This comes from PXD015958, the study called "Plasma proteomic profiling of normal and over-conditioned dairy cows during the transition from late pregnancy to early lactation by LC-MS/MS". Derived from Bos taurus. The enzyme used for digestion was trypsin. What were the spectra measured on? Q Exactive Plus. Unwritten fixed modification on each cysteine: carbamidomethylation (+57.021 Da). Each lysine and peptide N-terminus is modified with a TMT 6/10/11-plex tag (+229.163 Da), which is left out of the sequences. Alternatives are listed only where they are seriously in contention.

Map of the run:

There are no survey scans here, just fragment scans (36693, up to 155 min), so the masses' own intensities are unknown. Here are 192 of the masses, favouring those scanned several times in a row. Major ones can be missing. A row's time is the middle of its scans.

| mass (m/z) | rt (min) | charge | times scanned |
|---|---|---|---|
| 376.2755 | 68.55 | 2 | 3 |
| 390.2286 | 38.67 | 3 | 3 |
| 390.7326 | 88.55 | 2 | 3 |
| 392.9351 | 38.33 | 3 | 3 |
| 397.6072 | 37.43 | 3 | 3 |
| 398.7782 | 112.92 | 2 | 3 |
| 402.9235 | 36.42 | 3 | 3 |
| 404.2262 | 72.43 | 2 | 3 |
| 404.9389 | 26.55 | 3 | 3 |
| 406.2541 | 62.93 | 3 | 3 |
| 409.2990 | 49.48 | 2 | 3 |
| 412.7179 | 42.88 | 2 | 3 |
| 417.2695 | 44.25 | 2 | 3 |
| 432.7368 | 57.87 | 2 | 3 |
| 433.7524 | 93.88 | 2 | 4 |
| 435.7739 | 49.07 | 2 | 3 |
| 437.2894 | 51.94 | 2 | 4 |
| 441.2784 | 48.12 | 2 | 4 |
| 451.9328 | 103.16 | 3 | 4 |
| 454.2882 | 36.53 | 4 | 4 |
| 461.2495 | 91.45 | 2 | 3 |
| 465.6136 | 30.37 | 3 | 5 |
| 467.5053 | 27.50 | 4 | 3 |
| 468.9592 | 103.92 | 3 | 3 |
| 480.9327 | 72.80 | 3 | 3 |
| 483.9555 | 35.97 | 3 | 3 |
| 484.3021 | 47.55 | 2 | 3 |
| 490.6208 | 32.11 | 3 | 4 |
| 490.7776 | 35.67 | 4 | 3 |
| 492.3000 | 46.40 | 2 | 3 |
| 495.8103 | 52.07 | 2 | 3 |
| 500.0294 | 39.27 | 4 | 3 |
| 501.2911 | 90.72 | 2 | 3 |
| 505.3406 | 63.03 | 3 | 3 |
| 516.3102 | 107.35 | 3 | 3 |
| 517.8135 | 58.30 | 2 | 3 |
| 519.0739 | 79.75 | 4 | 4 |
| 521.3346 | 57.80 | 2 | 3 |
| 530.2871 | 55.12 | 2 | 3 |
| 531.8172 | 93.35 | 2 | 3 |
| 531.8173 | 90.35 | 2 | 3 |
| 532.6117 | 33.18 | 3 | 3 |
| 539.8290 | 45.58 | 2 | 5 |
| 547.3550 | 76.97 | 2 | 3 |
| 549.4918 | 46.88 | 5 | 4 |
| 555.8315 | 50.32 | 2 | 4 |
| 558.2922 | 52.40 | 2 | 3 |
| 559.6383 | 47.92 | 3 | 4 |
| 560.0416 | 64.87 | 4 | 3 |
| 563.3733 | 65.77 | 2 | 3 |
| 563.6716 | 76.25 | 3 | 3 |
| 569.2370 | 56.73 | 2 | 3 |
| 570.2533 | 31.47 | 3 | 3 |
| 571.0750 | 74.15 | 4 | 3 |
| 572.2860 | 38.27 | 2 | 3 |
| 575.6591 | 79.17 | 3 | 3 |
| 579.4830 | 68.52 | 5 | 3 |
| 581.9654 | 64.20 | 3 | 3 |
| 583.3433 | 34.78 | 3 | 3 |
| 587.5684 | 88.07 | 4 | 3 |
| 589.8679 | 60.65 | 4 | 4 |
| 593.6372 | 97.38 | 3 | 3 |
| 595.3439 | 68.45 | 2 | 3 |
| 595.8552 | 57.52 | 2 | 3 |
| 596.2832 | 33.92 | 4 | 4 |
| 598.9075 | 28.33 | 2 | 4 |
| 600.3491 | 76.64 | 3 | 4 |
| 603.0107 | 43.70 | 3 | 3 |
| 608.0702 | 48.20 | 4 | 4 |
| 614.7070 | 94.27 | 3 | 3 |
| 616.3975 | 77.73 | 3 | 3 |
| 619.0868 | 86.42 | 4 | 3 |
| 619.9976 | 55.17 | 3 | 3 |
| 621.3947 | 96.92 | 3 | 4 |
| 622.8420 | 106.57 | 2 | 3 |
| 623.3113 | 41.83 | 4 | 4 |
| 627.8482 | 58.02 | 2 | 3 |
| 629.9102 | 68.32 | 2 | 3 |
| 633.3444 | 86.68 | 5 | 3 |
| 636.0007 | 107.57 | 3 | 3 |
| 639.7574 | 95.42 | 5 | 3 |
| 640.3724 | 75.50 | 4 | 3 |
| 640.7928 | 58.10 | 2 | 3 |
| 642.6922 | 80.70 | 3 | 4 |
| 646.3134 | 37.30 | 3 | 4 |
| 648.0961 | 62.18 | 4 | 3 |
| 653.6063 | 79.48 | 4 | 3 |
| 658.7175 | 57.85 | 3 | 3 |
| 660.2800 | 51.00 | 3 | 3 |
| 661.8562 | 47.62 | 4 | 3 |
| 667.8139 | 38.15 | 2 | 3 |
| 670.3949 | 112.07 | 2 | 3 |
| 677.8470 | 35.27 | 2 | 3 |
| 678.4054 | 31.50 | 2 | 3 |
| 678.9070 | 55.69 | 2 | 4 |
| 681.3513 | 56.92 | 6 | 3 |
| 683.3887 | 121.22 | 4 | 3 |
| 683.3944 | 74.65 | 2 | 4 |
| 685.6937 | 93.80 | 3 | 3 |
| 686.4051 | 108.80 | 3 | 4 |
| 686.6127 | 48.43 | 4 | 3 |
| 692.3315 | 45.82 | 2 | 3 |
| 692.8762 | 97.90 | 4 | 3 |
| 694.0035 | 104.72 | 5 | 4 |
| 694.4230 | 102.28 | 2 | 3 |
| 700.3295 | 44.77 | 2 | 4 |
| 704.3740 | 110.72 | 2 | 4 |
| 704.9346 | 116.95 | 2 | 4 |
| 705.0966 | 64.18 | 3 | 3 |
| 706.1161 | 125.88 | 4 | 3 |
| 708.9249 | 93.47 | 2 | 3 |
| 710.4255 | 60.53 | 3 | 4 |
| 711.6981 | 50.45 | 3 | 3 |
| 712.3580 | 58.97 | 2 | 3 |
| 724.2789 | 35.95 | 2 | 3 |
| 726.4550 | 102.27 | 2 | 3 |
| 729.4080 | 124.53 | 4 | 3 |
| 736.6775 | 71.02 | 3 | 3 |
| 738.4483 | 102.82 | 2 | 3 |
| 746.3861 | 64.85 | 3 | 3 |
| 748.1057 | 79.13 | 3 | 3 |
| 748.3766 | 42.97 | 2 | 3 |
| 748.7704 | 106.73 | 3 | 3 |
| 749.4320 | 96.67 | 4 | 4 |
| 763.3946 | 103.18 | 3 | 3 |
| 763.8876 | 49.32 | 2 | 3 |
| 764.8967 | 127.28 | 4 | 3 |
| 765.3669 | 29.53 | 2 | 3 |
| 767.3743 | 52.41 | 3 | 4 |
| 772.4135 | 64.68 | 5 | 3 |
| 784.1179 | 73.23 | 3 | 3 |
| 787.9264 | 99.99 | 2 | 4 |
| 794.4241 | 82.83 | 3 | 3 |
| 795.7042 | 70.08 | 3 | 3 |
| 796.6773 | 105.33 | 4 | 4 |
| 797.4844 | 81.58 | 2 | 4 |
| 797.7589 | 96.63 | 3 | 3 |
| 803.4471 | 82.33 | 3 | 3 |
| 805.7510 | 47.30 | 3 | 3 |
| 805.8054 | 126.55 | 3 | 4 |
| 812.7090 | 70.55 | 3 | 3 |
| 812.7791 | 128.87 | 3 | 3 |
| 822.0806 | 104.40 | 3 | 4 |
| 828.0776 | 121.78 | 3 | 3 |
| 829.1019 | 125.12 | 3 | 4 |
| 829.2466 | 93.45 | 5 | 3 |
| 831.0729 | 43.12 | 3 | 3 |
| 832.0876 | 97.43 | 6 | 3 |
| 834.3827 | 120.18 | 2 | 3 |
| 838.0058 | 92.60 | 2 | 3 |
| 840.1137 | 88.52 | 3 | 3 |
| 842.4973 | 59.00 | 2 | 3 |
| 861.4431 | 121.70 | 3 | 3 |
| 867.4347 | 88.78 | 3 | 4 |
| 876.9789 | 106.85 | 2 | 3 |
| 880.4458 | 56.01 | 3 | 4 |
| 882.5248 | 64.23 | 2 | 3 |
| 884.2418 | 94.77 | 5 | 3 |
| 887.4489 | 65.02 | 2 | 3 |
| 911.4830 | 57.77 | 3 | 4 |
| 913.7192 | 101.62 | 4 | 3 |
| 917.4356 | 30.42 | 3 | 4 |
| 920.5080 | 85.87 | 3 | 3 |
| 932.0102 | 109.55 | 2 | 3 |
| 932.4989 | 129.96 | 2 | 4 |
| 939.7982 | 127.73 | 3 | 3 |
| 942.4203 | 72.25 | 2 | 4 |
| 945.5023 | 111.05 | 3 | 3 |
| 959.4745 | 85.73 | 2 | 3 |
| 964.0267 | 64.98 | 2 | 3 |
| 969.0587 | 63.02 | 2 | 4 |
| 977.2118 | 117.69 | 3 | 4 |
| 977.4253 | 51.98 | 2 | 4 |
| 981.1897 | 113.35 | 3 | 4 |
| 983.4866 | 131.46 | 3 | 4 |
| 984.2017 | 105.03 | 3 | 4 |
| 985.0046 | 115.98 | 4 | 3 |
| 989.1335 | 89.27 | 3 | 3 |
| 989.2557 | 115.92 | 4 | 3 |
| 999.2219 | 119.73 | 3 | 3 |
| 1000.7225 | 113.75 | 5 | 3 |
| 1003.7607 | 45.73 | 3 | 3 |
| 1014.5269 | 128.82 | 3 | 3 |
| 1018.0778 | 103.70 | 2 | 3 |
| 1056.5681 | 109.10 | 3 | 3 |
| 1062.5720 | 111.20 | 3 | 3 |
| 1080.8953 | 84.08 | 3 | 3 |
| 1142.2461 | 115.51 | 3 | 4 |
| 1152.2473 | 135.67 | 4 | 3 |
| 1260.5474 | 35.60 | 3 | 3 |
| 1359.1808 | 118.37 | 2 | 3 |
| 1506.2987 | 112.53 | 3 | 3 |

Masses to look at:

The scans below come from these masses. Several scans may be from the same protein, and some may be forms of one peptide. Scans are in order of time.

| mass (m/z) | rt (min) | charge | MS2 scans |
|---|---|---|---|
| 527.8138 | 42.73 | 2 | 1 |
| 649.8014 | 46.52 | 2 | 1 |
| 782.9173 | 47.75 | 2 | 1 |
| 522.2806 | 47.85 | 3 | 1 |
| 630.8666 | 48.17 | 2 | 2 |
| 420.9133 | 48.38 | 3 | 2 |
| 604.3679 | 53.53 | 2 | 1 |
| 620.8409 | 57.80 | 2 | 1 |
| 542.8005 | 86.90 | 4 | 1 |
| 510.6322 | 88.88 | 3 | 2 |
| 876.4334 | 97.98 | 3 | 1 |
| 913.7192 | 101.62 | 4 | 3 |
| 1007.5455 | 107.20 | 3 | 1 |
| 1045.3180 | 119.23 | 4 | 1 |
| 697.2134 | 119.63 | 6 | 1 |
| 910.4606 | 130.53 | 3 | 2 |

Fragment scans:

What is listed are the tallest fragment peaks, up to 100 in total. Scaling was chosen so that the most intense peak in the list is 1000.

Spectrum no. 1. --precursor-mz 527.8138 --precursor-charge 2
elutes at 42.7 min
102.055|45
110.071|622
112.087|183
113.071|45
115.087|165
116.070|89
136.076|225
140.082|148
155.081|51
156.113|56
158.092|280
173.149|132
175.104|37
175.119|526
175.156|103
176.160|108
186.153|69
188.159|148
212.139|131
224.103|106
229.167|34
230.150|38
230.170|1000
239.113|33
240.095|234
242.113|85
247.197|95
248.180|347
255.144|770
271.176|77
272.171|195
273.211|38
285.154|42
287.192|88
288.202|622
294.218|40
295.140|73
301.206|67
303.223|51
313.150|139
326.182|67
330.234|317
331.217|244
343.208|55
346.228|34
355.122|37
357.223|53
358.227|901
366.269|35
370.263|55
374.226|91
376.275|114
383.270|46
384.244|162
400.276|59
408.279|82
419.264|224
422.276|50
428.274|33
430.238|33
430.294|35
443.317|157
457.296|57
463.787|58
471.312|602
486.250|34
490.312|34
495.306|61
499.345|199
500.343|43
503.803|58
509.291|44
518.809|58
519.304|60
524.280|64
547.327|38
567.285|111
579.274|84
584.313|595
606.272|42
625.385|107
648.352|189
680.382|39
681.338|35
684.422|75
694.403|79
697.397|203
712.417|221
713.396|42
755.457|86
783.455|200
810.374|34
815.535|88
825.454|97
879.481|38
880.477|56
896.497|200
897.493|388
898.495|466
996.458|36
Best candidate: VAAPGSPAR
How sure: weak, 55%
Next best: QLPSQPR - weak, 40%
Source protein: Zinc finger protein 469 (ZNF469, A0AAA9SMI1), if the peptide is right
Ions assigned, taking the likeliest candidate: 112.087 imm(R-NH3) | 158.092 y1-NH3 | 175.119 y1 | 230.170 whole tag | 326.182 y3-NH3 | 343.208 y3 | 400.276 b2 | 430.238 y4 | 443.317 a3 | 471.312 b3 | 518.809 precursor-H2O 2+ | 519.304 precursor-NH3 2+ | 567.285 y6-NH3 | 584.313 y6 | 625.385 b5 | 684.422 a6 | 694.403 b6-H2O | 712.417 b6

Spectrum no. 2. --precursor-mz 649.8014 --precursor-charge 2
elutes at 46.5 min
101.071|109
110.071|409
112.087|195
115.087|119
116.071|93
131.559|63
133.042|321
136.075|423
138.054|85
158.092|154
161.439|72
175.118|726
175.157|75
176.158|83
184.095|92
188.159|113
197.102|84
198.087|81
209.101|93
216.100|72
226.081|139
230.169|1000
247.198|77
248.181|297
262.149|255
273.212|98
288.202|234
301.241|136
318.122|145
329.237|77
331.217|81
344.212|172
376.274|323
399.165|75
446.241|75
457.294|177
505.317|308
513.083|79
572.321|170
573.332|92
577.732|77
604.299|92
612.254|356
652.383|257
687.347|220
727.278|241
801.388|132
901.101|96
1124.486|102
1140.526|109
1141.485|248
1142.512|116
Best candidate: NLDDNYCR
How sure: very strong, 99%
Next best: n/a
Source protein: Hepatocyte growth factor-like protein (MST1, A0A3Q1LSX3)
Ions assigned: 112.087 imm(R-NH3) | 133.042 imm(C(cam)) | 136.075 imm(Y) | 158.092 y1-NH3 | 175.118 y1 | 230.169 whole tag | 318.122 y2-NH3 | 344.212 b1 | 457.294 b2 | 572.321 b3 | 612.254 y4 | 687.347 b4 | 727.278 y5 | 801.388 b5 | 1124.486 b7

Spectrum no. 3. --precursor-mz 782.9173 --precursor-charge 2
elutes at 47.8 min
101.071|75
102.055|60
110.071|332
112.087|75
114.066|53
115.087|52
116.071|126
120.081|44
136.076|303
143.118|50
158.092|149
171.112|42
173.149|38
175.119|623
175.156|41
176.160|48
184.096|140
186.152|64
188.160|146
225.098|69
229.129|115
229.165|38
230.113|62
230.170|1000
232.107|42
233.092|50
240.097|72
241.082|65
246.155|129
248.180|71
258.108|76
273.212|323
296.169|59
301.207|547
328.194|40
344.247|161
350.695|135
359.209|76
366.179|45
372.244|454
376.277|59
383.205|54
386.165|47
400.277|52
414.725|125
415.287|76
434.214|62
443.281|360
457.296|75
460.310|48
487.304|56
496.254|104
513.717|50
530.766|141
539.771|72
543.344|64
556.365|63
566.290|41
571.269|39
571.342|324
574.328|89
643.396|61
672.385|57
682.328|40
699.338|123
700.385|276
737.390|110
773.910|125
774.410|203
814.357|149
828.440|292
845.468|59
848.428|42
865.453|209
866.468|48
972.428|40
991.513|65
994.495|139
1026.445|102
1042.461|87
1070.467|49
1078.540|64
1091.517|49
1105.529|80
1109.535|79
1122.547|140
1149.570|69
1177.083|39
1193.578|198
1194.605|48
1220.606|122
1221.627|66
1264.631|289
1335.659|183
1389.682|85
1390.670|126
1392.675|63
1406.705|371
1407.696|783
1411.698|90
Best candidate: AAAQEQYSAAVAR
How sure: very strong, 99%
Next best: n/a
Source protein: Inter-alpha-trypsin inhibitor heavy chain H4 (ITIH4, Q3T052)
Ions assigned: 101.071 imm(Q) | 102.055 imm(E) | 112.087 imm(R-NH3) | 136.076 imm(Y) | 143.118 int. AV-CO | 158.092 y1-NH3 | 171.112 int. AV | 175.119 y1 | 229.129 y2-NH3 | 230.113 int. SAA | 230.170 whole tag | 240.097 int. QE-H2O | 246.155 y2 | 258.108 int. QE | 273.212 a1 | 301.207 b1 | 328.194 y3-NH3 | 344.247 a2 | 372.244 b2 | 386.165 int. QEQ | 415.287 a3 | 443.281 b3 | 487.304 y5 | 543.344 a4 | 571.342 b4 | 574.328 y6 | 672.385 a5 | 700.385 b5 | 737.390 y7 | 773.910 precursor-H2O 2+ | 774.410 precursor-NH3 2+ | 828.440 b6 | 848.428 y8-NH3 | 865.453 y8 | 991.513 b7 | 994.495 y9 | 1078.540 b8 | 1105.529 y10-NH3 | 1122.547 y10 | 1149.570 b9 | 1193.578 y11 | 1220.606 b10 | 1264.631 y12

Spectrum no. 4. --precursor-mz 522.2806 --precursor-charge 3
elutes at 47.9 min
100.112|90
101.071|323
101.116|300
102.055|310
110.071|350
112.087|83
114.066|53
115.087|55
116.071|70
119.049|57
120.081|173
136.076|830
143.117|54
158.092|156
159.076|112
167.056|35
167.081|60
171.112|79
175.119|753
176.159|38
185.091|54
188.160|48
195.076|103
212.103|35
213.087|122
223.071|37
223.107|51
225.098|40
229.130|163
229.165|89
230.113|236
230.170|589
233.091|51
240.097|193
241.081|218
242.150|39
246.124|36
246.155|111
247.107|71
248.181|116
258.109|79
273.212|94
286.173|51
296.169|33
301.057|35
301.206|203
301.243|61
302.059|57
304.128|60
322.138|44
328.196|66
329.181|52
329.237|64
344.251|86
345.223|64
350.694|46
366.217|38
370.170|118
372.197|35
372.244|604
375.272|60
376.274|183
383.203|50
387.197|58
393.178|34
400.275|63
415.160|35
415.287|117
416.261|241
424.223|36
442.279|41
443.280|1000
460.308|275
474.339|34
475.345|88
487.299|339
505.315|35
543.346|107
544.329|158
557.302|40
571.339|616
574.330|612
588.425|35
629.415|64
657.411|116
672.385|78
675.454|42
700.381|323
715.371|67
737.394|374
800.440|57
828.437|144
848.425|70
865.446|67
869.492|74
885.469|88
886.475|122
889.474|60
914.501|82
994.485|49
Same neutral mass as scan 3, at another charge and at about the same time. Shared peaks include that scan's b6, y1, y2, y5, y6, y7, y8 and y9.
Best candidate: AAAQEQYSAAVAR
How sure: very strong, 99%
Next best: n/a
Source protein: Inter-alpha-trypsin inhibitor heavy chain H4 (ITIH4, Q3T052)
Ions assigned: 101.071 imm(Q) | 102.055 imm(E) | 112.087 imm(R-NH3) | 136.076 imm(Y) | 143.117 int. AV-CO | 158.092 y1-NH3 | 159.076 int. SA | 171.112 int. AV | 175.119 y1 | 212.103 int. SAA-H2O | 229.130 y2-NH3 | 230.113 int. SAA | 230.170 whole tag | 240.097 int. QE-H2O | 242.150 int. AAV | 246.155 y2 | 258.109 int. QE | 273.212 a1 | 301.206 b1 | 304.128 int. YSA-H2O | 322.138 int. YSA | 328.196 y3-NH3 | 329.181 int. SAAV | 344.251 a2 | 345.223 y3 | 372.244 b2 | 393.178 int. YSAA | 415.287 a3 | 416.261 y4 | 424.223 y8-H2O 2+ | 443.280 b3 | 487.299 y5 | 543.346 a4 | 557.302 y6-NH3 | 571.339 b4 | 574.330 y6 | 672.385 a5 | 700.381 b5 | 737.394 y7 | 800.440 a6 | 828.437 b6 | 848.425 y8-NH3 | 865.446 y8 | 994.485 y9

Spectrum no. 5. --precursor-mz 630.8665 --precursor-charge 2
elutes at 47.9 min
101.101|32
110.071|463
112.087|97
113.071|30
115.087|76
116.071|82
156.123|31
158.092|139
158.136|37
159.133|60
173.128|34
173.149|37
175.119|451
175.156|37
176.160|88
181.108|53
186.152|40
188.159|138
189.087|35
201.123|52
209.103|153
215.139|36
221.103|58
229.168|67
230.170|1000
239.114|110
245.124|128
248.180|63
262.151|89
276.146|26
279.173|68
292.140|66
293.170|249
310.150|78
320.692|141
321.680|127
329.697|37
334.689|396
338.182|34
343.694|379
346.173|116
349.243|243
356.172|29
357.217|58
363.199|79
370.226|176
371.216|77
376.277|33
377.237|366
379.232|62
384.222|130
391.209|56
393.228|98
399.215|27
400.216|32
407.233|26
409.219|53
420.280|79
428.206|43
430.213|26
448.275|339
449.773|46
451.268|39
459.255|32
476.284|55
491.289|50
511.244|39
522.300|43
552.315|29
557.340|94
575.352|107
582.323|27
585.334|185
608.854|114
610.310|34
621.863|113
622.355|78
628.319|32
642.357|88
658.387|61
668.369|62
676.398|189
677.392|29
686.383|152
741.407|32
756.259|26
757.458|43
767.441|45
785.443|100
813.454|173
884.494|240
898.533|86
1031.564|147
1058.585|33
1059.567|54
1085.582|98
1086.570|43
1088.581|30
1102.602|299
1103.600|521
Best candidate: FAHTVITSR
How sure: very strong, 99%
Next best: n/a
Source protein: Inter-alpha-trypsin inhibitor heavy chain H4 (ITIH4, Q3T052)
Ions assigned: 110.071 imm(H) | 112.087 imm(R-NH3) | 158.092 y1-NH3 | 173.128 int. TV-CO | 175.119 y1 | 181.108 int. AH-CO | 189.087 int. TS | 201.123 int. TV | 209.103 int. AH | 215.139 int. IT | 221.103 int. HT-H2O | 230.170 whole tag | 239.114 int. HT | 245.124 y2-NH3 | 262.151 y2 | 279.173 y5-H2O 2+ | 292.140 int. AHT-H2O | 310.150 int. AHT | 329.697 y6-H2O 2+ | 334.689 b4-H2O 2+ | 338.182 int. HTV | 343.694 b4 2+ | 346.173 y3-NH3 | 349.243 a1 | 363.199 y3 | 377.237 b1 | 384.222 b5-H2O 2+ | 393.228 b5 2+ | 407.233 y7 2+ | 409.219 int. AHTV | 420.280 a2 | 448.275 b2 | 449.773 b6 2+ | 451.268 int. HTVI | 459.255 y4-NH3 | 476.284 y4 | 491.289 b7-H2O 2+ | 557.340 a3 | 575.352 y5 | 585.334 b3 | 621.863 precursor-H2O 2+ | 622.355 precursor-NH3 2+ | 658.387 y6-H2O | 668.369 b4-H2O | 676.398 y6 | 686.383 b4 | 757.458 a5 | 767.441 b5-H2O | 785.443 b5 | 813.454 y7 | 884.494 y8 | 898.533 b6

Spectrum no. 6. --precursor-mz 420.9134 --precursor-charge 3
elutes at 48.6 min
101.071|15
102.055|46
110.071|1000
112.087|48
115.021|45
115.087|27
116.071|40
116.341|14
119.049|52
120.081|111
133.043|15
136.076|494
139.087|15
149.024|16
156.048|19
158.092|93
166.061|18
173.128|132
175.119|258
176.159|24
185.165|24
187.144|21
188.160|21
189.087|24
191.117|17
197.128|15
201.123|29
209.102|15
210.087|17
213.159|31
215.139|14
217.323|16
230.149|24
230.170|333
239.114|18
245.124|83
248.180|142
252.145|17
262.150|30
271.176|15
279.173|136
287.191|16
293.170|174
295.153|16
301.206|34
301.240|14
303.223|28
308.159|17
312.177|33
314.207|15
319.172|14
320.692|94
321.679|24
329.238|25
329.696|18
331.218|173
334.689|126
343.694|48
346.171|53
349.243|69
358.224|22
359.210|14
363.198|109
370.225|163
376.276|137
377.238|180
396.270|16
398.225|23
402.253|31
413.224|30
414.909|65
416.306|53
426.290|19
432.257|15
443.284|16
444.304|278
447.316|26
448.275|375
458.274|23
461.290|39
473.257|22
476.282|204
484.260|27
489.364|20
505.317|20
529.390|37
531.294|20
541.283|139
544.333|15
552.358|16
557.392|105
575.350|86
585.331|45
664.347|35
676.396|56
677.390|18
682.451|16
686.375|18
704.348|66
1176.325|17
The same neutral mass as scan 5, in a different charge state. Shared peaks include that scan's b4, b4 2+, y1, y2, y3, y4, y5 and y6.
Best candidate: FAHTVITSR
How sure: very strong, 99%
Next best: n/a
Source protein: Inter-alpha-trypsin inhibitor heavy chain H4 (ITIH4, Q3T052)
Ions assigned: 110.071 imm(H) | 112.087 imm(R-NH3) | 120.081 imm(F) | 158.092 y1-NH3 | 173.128 int. TV-CO | 175.119 y1 | 185.165 int. VI-CO | 187.144 int. IT-CO | 189.087 int. TS | 197.128 int. IT-H2O | 201.123 int. TV | 209.102 int. AH | 213.159 int. VI | 215.139 int. IT | 230.170 whole tag | 239.114 int. HT | 245.124 y2-NH3 | 262.150 y2 | 279.173 y5-H2O 2+ | 293.170 b3 2+ | 314.207 int. TVI | 329.696 y6-H2O 2+ | 334.689 b4-H2O 2+ | 343.694 b4 2+ | 346.171 y3-NH3 | 349.243 a1 | 363.198 y3 | 377.238 b1 | 398.225 y7-H2O 2+ | 414.909 precursor-H2O 3+ | 448.275 b2 | 458.274 y4-H2O | 476.282 y4 | 575.350 y5 | 585.331 b3 | 676.396 y6 | 686.375 b4

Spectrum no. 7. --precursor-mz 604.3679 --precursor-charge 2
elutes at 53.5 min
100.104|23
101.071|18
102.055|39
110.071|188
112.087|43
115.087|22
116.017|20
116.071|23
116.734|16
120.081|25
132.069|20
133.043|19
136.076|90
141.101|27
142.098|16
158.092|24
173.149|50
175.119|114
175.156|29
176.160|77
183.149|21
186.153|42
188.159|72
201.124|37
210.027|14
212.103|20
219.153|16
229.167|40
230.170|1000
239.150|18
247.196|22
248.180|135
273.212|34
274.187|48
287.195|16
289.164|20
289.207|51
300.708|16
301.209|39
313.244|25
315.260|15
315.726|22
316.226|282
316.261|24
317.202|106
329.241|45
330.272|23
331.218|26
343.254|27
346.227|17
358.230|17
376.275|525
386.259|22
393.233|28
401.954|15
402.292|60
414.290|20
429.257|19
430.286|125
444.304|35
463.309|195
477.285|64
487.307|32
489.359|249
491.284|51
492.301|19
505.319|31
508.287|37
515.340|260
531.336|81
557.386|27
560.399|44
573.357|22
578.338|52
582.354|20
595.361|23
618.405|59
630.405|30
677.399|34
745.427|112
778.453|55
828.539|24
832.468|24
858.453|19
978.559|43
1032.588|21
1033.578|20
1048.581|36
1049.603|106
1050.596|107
Best candidate: SLTVDSK
How sure: very strong, 98%
Next best: n/a
Source protein: Inter-alpha-trypsin inhibitor heavy chain H4 (ITIH4, Q3T052)
Ions assigned: 230.170 whole tag | 289.207 a1 | 317.202 b1 | 376.275 y1 | 402.292 a2 | 430.286 b2 | 463.309 y2 | 531.336 b3 | 578.338 y3 | 595.361 precursor-H2O 2+ | 630.405 b4 | 677.399 y4 | 745.427 b5 | 778.453 y5 | 832.468 b6

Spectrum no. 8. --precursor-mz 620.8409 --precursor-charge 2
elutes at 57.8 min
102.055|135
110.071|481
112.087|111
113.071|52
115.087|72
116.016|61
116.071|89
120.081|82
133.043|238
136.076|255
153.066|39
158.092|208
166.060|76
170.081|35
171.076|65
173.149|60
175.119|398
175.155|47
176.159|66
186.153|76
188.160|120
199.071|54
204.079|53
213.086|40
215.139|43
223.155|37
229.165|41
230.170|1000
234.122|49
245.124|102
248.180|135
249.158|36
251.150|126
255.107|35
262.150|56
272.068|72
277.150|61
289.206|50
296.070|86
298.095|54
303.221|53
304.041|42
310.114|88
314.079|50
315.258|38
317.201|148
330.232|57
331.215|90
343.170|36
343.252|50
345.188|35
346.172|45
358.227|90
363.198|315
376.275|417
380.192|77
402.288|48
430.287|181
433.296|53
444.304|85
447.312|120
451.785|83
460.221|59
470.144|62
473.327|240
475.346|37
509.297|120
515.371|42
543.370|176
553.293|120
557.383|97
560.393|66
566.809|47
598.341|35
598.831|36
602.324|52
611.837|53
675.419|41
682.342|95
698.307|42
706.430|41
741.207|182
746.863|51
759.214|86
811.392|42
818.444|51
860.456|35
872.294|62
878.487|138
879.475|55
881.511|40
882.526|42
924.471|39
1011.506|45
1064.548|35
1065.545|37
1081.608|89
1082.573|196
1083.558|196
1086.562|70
Best candidate: TVIYGDTSR
How sure: very strong, 99%
Next best: n/a
Source protein: Ig lamda chain variable region (A0A6B9SBN2)
Ions assigned: 112.087 imm(R-NH3) | 136.076 imm(Y) | 158.092 y1-NH3 | 175.119 y1 | 230.170 whole tag | 245.124 y2-NH3 | 262.150 y2 | 303.221 a1 | 331.215 b1 | 345.188 y3-H2O | 346.172 y3-NH3 | 363.198 y3 | 402.288 a2 | 430.287 b2 | 460.221 y4-H2O | 515.371 a3 | 543.370 b3 | 611.837 precursor-H2O 2+ | 698.307 y6 | 706.430 b4 | 811.392 y7 | 878.487 b6

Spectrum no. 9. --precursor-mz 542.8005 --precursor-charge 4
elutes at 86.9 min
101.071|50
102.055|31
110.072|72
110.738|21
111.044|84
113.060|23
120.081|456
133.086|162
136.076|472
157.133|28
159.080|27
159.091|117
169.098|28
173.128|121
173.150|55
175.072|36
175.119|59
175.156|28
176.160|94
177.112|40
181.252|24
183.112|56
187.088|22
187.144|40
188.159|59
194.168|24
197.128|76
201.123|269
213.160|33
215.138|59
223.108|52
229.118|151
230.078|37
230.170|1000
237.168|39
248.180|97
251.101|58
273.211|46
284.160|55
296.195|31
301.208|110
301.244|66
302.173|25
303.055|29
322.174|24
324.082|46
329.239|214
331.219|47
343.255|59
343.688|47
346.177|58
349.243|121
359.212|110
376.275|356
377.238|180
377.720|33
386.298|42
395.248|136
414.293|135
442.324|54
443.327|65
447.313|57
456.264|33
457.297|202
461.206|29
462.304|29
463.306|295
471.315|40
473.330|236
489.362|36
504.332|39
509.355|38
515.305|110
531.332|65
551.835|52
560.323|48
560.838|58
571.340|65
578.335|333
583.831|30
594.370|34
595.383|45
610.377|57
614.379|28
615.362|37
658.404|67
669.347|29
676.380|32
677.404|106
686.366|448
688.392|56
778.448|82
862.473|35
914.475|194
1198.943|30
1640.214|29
Compared with scan 7, this peptide measures about 960.45 Da heavier. Shared peaks include scan 7's y1, y2, y3, y4 and y5.
Best candidate: VQNDIDIYSLTVDSK
How sure: very strong, 99%
Next best: n/a
Source protein: Inter-alpha-trypsin inhibitor heavy chain H4 (ITIH4, Q3T052)
Ions assigned: 101.071 imm(Q) | 136.076 imm(Y) | 230.170 whole tag | 284.160 int. SLT-H2O | 301.244 a1 | 302.173 int. SLT | 329.239 b1 | 376.275 y1 | 457.297 b2 | 463.306 y2 | 560.323 y3-H2O | 571.340 b3 | 578.335 y3 | 677.404 y4 | 686.366 b4 | 778.448 y5 | 914.475 b6

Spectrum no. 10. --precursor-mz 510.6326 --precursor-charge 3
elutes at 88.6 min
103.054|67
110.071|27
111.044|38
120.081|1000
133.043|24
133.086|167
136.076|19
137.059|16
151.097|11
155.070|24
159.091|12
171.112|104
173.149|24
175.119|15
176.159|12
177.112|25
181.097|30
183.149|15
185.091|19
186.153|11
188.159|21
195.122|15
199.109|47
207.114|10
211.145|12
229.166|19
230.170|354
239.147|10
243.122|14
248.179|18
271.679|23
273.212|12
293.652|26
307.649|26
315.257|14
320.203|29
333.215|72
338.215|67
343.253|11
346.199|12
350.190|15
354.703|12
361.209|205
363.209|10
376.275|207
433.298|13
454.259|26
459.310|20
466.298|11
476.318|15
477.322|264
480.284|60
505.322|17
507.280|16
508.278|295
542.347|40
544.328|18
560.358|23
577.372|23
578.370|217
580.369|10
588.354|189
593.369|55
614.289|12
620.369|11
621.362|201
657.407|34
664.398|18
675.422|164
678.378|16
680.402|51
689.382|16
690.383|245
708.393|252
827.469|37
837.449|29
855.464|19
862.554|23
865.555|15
Best candidate: MFLSFPTTK
How sure: very strong, 99%
Next best: n/a
Source protein: Hemoglobin subunit alpha (HBA, P01966) (or a close relative)
Ions assigned: 120.081 imm(F) | 171.112 int. PT-CO | 181.097 int. PT-H2O | 199.109 int. PT | 230.170 whole tag | 333.215 a1 | 338.215 y4 2+ | 361.209 b1 | 376.275 y1 | 459.310 y2-H2O | 477.322 y2 | 480.284 a2 | 508.278 b2 | 560.358 y3-H2O | 578.370 y3 | 593.369 a3 | 621.362 b3 | 657.407 y4-H2O | 675.422 y4 | 680.402 a4 | 690.383 b4-H2O | 708.393 b4 | 827.469 a5 | 837.449 b5-H2O | 855.464 b5

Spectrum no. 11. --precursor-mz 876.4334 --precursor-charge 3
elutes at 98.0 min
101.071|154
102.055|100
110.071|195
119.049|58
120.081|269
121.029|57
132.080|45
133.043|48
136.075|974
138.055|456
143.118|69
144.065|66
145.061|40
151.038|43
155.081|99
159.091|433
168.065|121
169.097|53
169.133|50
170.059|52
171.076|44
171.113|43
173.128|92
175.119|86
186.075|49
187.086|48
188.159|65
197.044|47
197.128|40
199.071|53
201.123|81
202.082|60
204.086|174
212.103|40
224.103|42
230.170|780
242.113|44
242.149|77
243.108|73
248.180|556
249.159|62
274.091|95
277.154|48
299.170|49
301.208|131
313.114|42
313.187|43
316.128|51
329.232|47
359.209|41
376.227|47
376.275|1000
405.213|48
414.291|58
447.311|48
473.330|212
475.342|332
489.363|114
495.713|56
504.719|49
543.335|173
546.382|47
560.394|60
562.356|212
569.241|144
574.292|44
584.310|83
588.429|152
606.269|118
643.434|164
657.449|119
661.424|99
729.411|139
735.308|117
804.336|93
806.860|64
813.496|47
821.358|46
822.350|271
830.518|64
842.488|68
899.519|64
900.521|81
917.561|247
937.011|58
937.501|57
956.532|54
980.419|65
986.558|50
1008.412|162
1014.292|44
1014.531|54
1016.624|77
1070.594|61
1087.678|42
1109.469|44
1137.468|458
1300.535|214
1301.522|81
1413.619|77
Best candidate: ALEWLGSVDTSGSTGYN[Deamidated]PGLESR as its M+1 isotope
How sure: weak, 50%
Next best: n/a
Source protein: Ig heavy chain variable region (A0A6B9SEZ9), if the peptide is right
Ions assigned: 102.055 imm(E) | 136.075 imm(Y) | 159.091 imm(W) | 175.119 y1 | 230.170 whole tag | 301.208 b1 | 414.291 b2 | 543.335 b3 | 729.411 b4 | 899.519 b6 | 900.521 b6 iso1 | 986.558 b7

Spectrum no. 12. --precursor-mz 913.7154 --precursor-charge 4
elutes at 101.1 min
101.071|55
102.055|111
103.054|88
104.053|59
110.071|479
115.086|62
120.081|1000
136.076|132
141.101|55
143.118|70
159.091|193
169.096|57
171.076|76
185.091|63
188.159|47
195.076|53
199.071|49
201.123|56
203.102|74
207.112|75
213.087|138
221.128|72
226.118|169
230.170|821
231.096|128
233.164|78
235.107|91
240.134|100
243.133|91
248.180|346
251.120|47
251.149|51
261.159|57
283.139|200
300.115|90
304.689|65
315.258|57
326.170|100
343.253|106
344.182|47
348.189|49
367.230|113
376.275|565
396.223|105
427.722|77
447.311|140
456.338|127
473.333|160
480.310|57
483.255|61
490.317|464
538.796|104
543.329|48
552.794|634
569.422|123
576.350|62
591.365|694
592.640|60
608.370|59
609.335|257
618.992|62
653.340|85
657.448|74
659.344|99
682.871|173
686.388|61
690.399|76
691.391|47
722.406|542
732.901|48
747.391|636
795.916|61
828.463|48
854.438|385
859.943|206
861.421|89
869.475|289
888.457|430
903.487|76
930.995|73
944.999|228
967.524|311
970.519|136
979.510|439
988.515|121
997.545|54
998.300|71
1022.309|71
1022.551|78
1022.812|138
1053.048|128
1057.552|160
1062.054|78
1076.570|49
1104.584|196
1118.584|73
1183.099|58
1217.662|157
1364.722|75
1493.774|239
Best candidate: HLQMDIHIFEPQGISFLETESTFMTNK
How sure: strong, 90%
Next best: n/a
Source protein: Inter-alpha-trypsin inhibitor heavy chain H4 (ITIH4, Q3T052)
Ions assigned: 101.071 imm(Q) | 102.055 imm(E) | 104.053 imm(M) | 110.071 imm(H) | 120.081 imm(F) | 201.123 int. IS | 203.102 int. ET-CO | 207.112 int. SF-CO | 213.087 int. ET-H2O | 226.118 int. PQ | 230.170 whole tag | 231.096 int. ET | 233.164 int. IF-CO | 235.107 int. SF | 243.133 int. LE | 251.149 int. IH | 261.159 int. IF | 283.139 int. PQG | 304.689 b3 2+ | 326.170 int. LET-H2O | 344.182 int. LET | 348.189 int. ISF | 367.230 b1 | 376.275 y1 | 396.223 int. PQGI | 427.722 b5 2+ | 480.310 b2 | 483.255 int. PQGIS | 490.317 y2 | 552.794 b7 2+ | 591.365 y3 | 592.640 b13 3+ | 608.370 b3 | 609.335 b8 2+ | 659.344 b15 3+ | 682.871 b9 2+ | 722.406 y4 | 747.391 b10 2+ | 795.916 b11 2+ | 854.438 b5 | 859.943 b12 2+ | 869.475 y5 | 888.457 b13 2+ | 944.999 b14 2+ | 967.524 b6 | 970.519 y6 | 979.510 b15-H2O 2+ | 988.515 b15 2+ | 1053.048 b16-H2O 2+ | 1057.552 y7 | 1062.054 b16 2+ | 1104.584 b7 | 1118.584 b17 2+ | 1217.662 b8 | 1364.722 b9 | 1493.774 b10

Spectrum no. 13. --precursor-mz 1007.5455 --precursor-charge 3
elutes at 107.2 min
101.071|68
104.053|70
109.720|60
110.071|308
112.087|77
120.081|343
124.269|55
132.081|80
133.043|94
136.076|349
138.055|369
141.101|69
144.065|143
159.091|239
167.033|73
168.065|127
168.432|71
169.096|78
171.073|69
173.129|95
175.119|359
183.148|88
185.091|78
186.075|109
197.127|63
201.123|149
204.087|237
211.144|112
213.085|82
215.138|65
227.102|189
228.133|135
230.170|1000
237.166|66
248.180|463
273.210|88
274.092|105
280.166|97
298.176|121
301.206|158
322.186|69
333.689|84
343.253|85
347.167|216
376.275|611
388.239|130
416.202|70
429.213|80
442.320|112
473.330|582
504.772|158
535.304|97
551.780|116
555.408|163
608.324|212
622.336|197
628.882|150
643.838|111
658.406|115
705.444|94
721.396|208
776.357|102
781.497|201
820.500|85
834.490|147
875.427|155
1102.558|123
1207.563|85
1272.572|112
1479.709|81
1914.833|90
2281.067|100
Best candidate: GTGDDTVLNIALLSVISNQECNVK as its M+2 isotope
How sure: weak, 55%
Next best: n/a
Source protein: Hepatocyte growth factor-like protein (MST1, A0A3Q1LSX3), if the peptide is right
Ions assigned: 101.071 imm(Q) | 133.043 imm(C(cam)) | 230.170 whole tag | 376.275 y1 | 388.239 b2 | 551.780 y7-H2O 2+ | 776.357 b6 | 875.427 b7 | 1102.558 b9

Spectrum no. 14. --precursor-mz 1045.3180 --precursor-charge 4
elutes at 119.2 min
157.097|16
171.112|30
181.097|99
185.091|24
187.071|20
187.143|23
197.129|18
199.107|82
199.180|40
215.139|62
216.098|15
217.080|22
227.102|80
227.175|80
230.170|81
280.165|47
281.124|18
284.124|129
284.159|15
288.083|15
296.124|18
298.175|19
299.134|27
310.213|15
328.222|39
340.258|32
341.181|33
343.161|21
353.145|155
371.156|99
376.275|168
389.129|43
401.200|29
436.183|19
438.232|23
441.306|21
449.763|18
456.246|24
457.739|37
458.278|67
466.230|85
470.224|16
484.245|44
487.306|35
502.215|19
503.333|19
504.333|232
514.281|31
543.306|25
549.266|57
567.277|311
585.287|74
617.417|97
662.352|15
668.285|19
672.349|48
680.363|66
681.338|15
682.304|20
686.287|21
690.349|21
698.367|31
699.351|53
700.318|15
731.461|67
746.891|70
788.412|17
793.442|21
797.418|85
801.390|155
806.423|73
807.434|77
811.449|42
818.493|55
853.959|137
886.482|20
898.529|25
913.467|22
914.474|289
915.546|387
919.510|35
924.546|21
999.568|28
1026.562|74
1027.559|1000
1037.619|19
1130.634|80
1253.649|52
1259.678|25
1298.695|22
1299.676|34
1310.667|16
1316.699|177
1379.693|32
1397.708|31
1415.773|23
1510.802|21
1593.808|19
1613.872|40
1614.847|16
Best candidate: ANQEELLPEGSITLIILLTDGDPTVGETNPSNIQK
How sure: very strong, 99%
Next best: n/a
Source protein: a variant or close relative of Inter-alpha-trypsin inhibitor heavy chain H4 (ITIH4, Q3T052)
Ions assigned: 157.097 int. VG | 171.112 int. PT-CO | 181.097 int. PT-H2O | 185.091 int. PS | 187.071 int. EG | 187.143 int. IT-CO | 197.129 int. IT-H2O | 199.107 int. PT | 199.180 int. LL-CO | 215.139 int. IT | 216.098 int. TN | 217.080 int. TD | 227.102 int. PE | 227.175 int. LL | 230.170 whole tag | 280.165 int. PTV-H2O | 281.124 int. NPS-H2O | 284.124 int. PEG | 288.083 int. DGD | 298.175 int. PTV | 299.134 int. NPS | 310.213 int. ITL-H2O | 328.222 int. ITL | 340.258 int. LII | 371.156 int. PEGS | 376.275 y1 | 389.129 int. TDGD | 441.306 int. ITLI | 449.763 y6-NH3 2+ | 458.278 y6 2+ | 487.306 y2-NH3 | 504.333 y2 | 543.306 b3 | 585.287 int. PEGSIT | 617.417 y3 | 672.349 b4 | 731.461 y4 | 801.390 b5 | 807.434 y13 2+ | 818.493 y5 | 886.482 a6 | 898.529 y6-NH3 | 914.474 b6 | 915.546 y6 | 999.568 a7 | 1027.559 b7 | 1130.634 y8 | 1253.649 b9 | 1259.678 y9 | 1298.695 y10-H2O | 1299.676 y10-NH3 | 1310.667 b10 | 1316.699 y10 | 1379.693 b11-H2O | 1397.708 b11 | 1415.773 y11 | 1510.802 b12 | 1593.808 b13-H2O | 1613.872 y13

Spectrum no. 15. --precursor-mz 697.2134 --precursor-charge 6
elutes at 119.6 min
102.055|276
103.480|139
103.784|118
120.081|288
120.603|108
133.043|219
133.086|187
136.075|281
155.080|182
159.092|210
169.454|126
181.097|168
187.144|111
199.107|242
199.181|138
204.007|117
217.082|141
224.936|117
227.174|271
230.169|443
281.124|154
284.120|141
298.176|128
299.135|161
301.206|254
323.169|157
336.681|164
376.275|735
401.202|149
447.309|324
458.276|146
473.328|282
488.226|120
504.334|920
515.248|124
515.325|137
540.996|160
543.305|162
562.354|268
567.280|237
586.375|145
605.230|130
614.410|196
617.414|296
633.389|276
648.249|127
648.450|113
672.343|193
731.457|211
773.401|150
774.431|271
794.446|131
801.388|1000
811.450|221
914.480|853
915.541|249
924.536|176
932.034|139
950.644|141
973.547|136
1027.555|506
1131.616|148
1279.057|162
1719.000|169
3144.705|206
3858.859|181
The same neutral mass as scan 14, in a different charge state and at about the same time. Shared peaks include that scan's b6, b7, y1, y2, y3, y4, y6 and y6 2+.
Best candidate: ANQEELLPEGSITLIILLTDGDPTVGETNPSNIQK
How sure: strong, 90%
Next best: n/a
Source protein: a variant or close relative of Inter-alpha-trypsin inhibitor heavy chain H4 (ITIH4, Q3T052)
Ions assigned: 102.055 imm(E) | 230.169 whole tag | 281.124 int. NPS-H2O | 284.120 int. PEG | 298.176 int. PTV | 299.135 int. NPS | 301.206 b1 | 376.275 y1 | 458.276 y6 2+ | 504.334 y2 | 543.305 b3 | 617.414 y3 | 672.343 b4 | 731.457 y4 | 801.388 b5 | 914.480 b6 | 915.541 y6 | 1027.555 b7

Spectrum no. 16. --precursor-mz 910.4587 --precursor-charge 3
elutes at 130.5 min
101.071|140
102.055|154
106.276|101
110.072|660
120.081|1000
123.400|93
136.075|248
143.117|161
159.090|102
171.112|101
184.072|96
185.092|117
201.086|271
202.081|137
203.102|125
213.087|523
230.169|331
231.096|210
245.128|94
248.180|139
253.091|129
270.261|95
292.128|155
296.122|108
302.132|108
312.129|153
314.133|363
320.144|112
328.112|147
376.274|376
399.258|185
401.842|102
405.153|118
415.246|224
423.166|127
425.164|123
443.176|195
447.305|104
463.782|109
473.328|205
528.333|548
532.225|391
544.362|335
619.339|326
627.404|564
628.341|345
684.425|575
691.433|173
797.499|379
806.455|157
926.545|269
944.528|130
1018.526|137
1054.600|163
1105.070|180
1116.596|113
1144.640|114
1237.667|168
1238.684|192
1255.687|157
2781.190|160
Best candidate: NALVGIEGANSIFSGFMLFPDTEA
How sure: strong, 90%
Next best: n/a
Source protein: Complement C1q subcomponent subunit B (C1QB, Q2KIV9)
Ions assigned: 102.055 imm(E) | 120.081 imm(F) | 201.086 y2-H2O | 230.169 whole tag | 292.128 int. FSG | 296.122 int. PDT-H2O | 302.132 y3-H2O | 314.133 int. PDT | 320.144 y3 | 415.246 b2 | 423.166 int. SGFM | 443.176 int. PDTE | 528.333 b3 | 532.225 y5 | 627.404 b4 | 684.425 b5 | 797.499 b6 | 926.545 b7 | 1054.600 b9 | 1237.667 b11-H2O | 1255.687 b11

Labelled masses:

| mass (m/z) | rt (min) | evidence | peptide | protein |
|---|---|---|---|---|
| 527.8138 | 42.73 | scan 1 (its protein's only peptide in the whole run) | VAAPGSPAR (uncertain) | ZNF469, if the peptide is right (rests on one peptide) |
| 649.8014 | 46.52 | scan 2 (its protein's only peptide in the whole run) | NLDDNYCR | MST1 (rests on one peptide) |
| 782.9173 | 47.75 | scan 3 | AAAQEQYSAAVAR | ITIH4 |
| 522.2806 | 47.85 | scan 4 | AAAQEQYSAAVAR | ITIH4 |
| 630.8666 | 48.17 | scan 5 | FAHTVITSR | ITIH4 |
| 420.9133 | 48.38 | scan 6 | FAHTVITSR | ITIH4 |
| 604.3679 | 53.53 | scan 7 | SLTVDSK | ITIH4 |
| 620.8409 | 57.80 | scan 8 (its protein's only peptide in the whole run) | TVIYGDTSR | Ig lamda chain variable region (A0A6B9SBN2) (rests on one peptide) |
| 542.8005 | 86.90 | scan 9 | VQNDIDIYSLTVDSK | ITIH4 |
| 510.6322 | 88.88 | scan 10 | MFLSFPTTK | HBA (or a close relative) |
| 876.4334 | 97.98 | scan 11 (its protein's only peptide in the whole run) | ALEWLGSVDTSGSTGYN[Deamidated]PGLESR as its M+1 isotope (uncertain) | Ig heavy chain variable region (A0A6B9SEZ9), if the peptide is right (rests on one peptide) |
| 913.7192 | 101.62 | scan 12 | HLQMDIHIFEPQGISFLETESTFMTNK | ITIH4 |
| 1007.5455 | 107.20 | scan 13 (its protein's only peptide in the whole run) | GTGDDTVLNIALLSVISNQECNVK as its M+2 isotope (uncertain) | MST1, if the peptide is right (rests on one peptide) |
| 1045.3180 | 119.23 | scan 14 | ANQEELLPEGSITLIILLTDGDPTVGETNPSNIQK | a variant or close relative of ITIH4 |
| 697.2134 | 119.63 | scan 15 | ANQEELLPEGSITLIILLTDGDPTVGETNPSNIQK | a variant or close relative of ITIH4 |
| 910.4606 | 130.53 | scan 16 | NALVGIEGANSIFSGFMLFPDTEA | C1QB |

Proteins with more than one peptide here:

- Scans 3, 4, 5, 6, 7, 9, 12, 14 and 15: 6 peptides of Inter-alpha-trypsin inhibitor heavy chain H4 (ITIH4, Q3T052) or of its close relatives.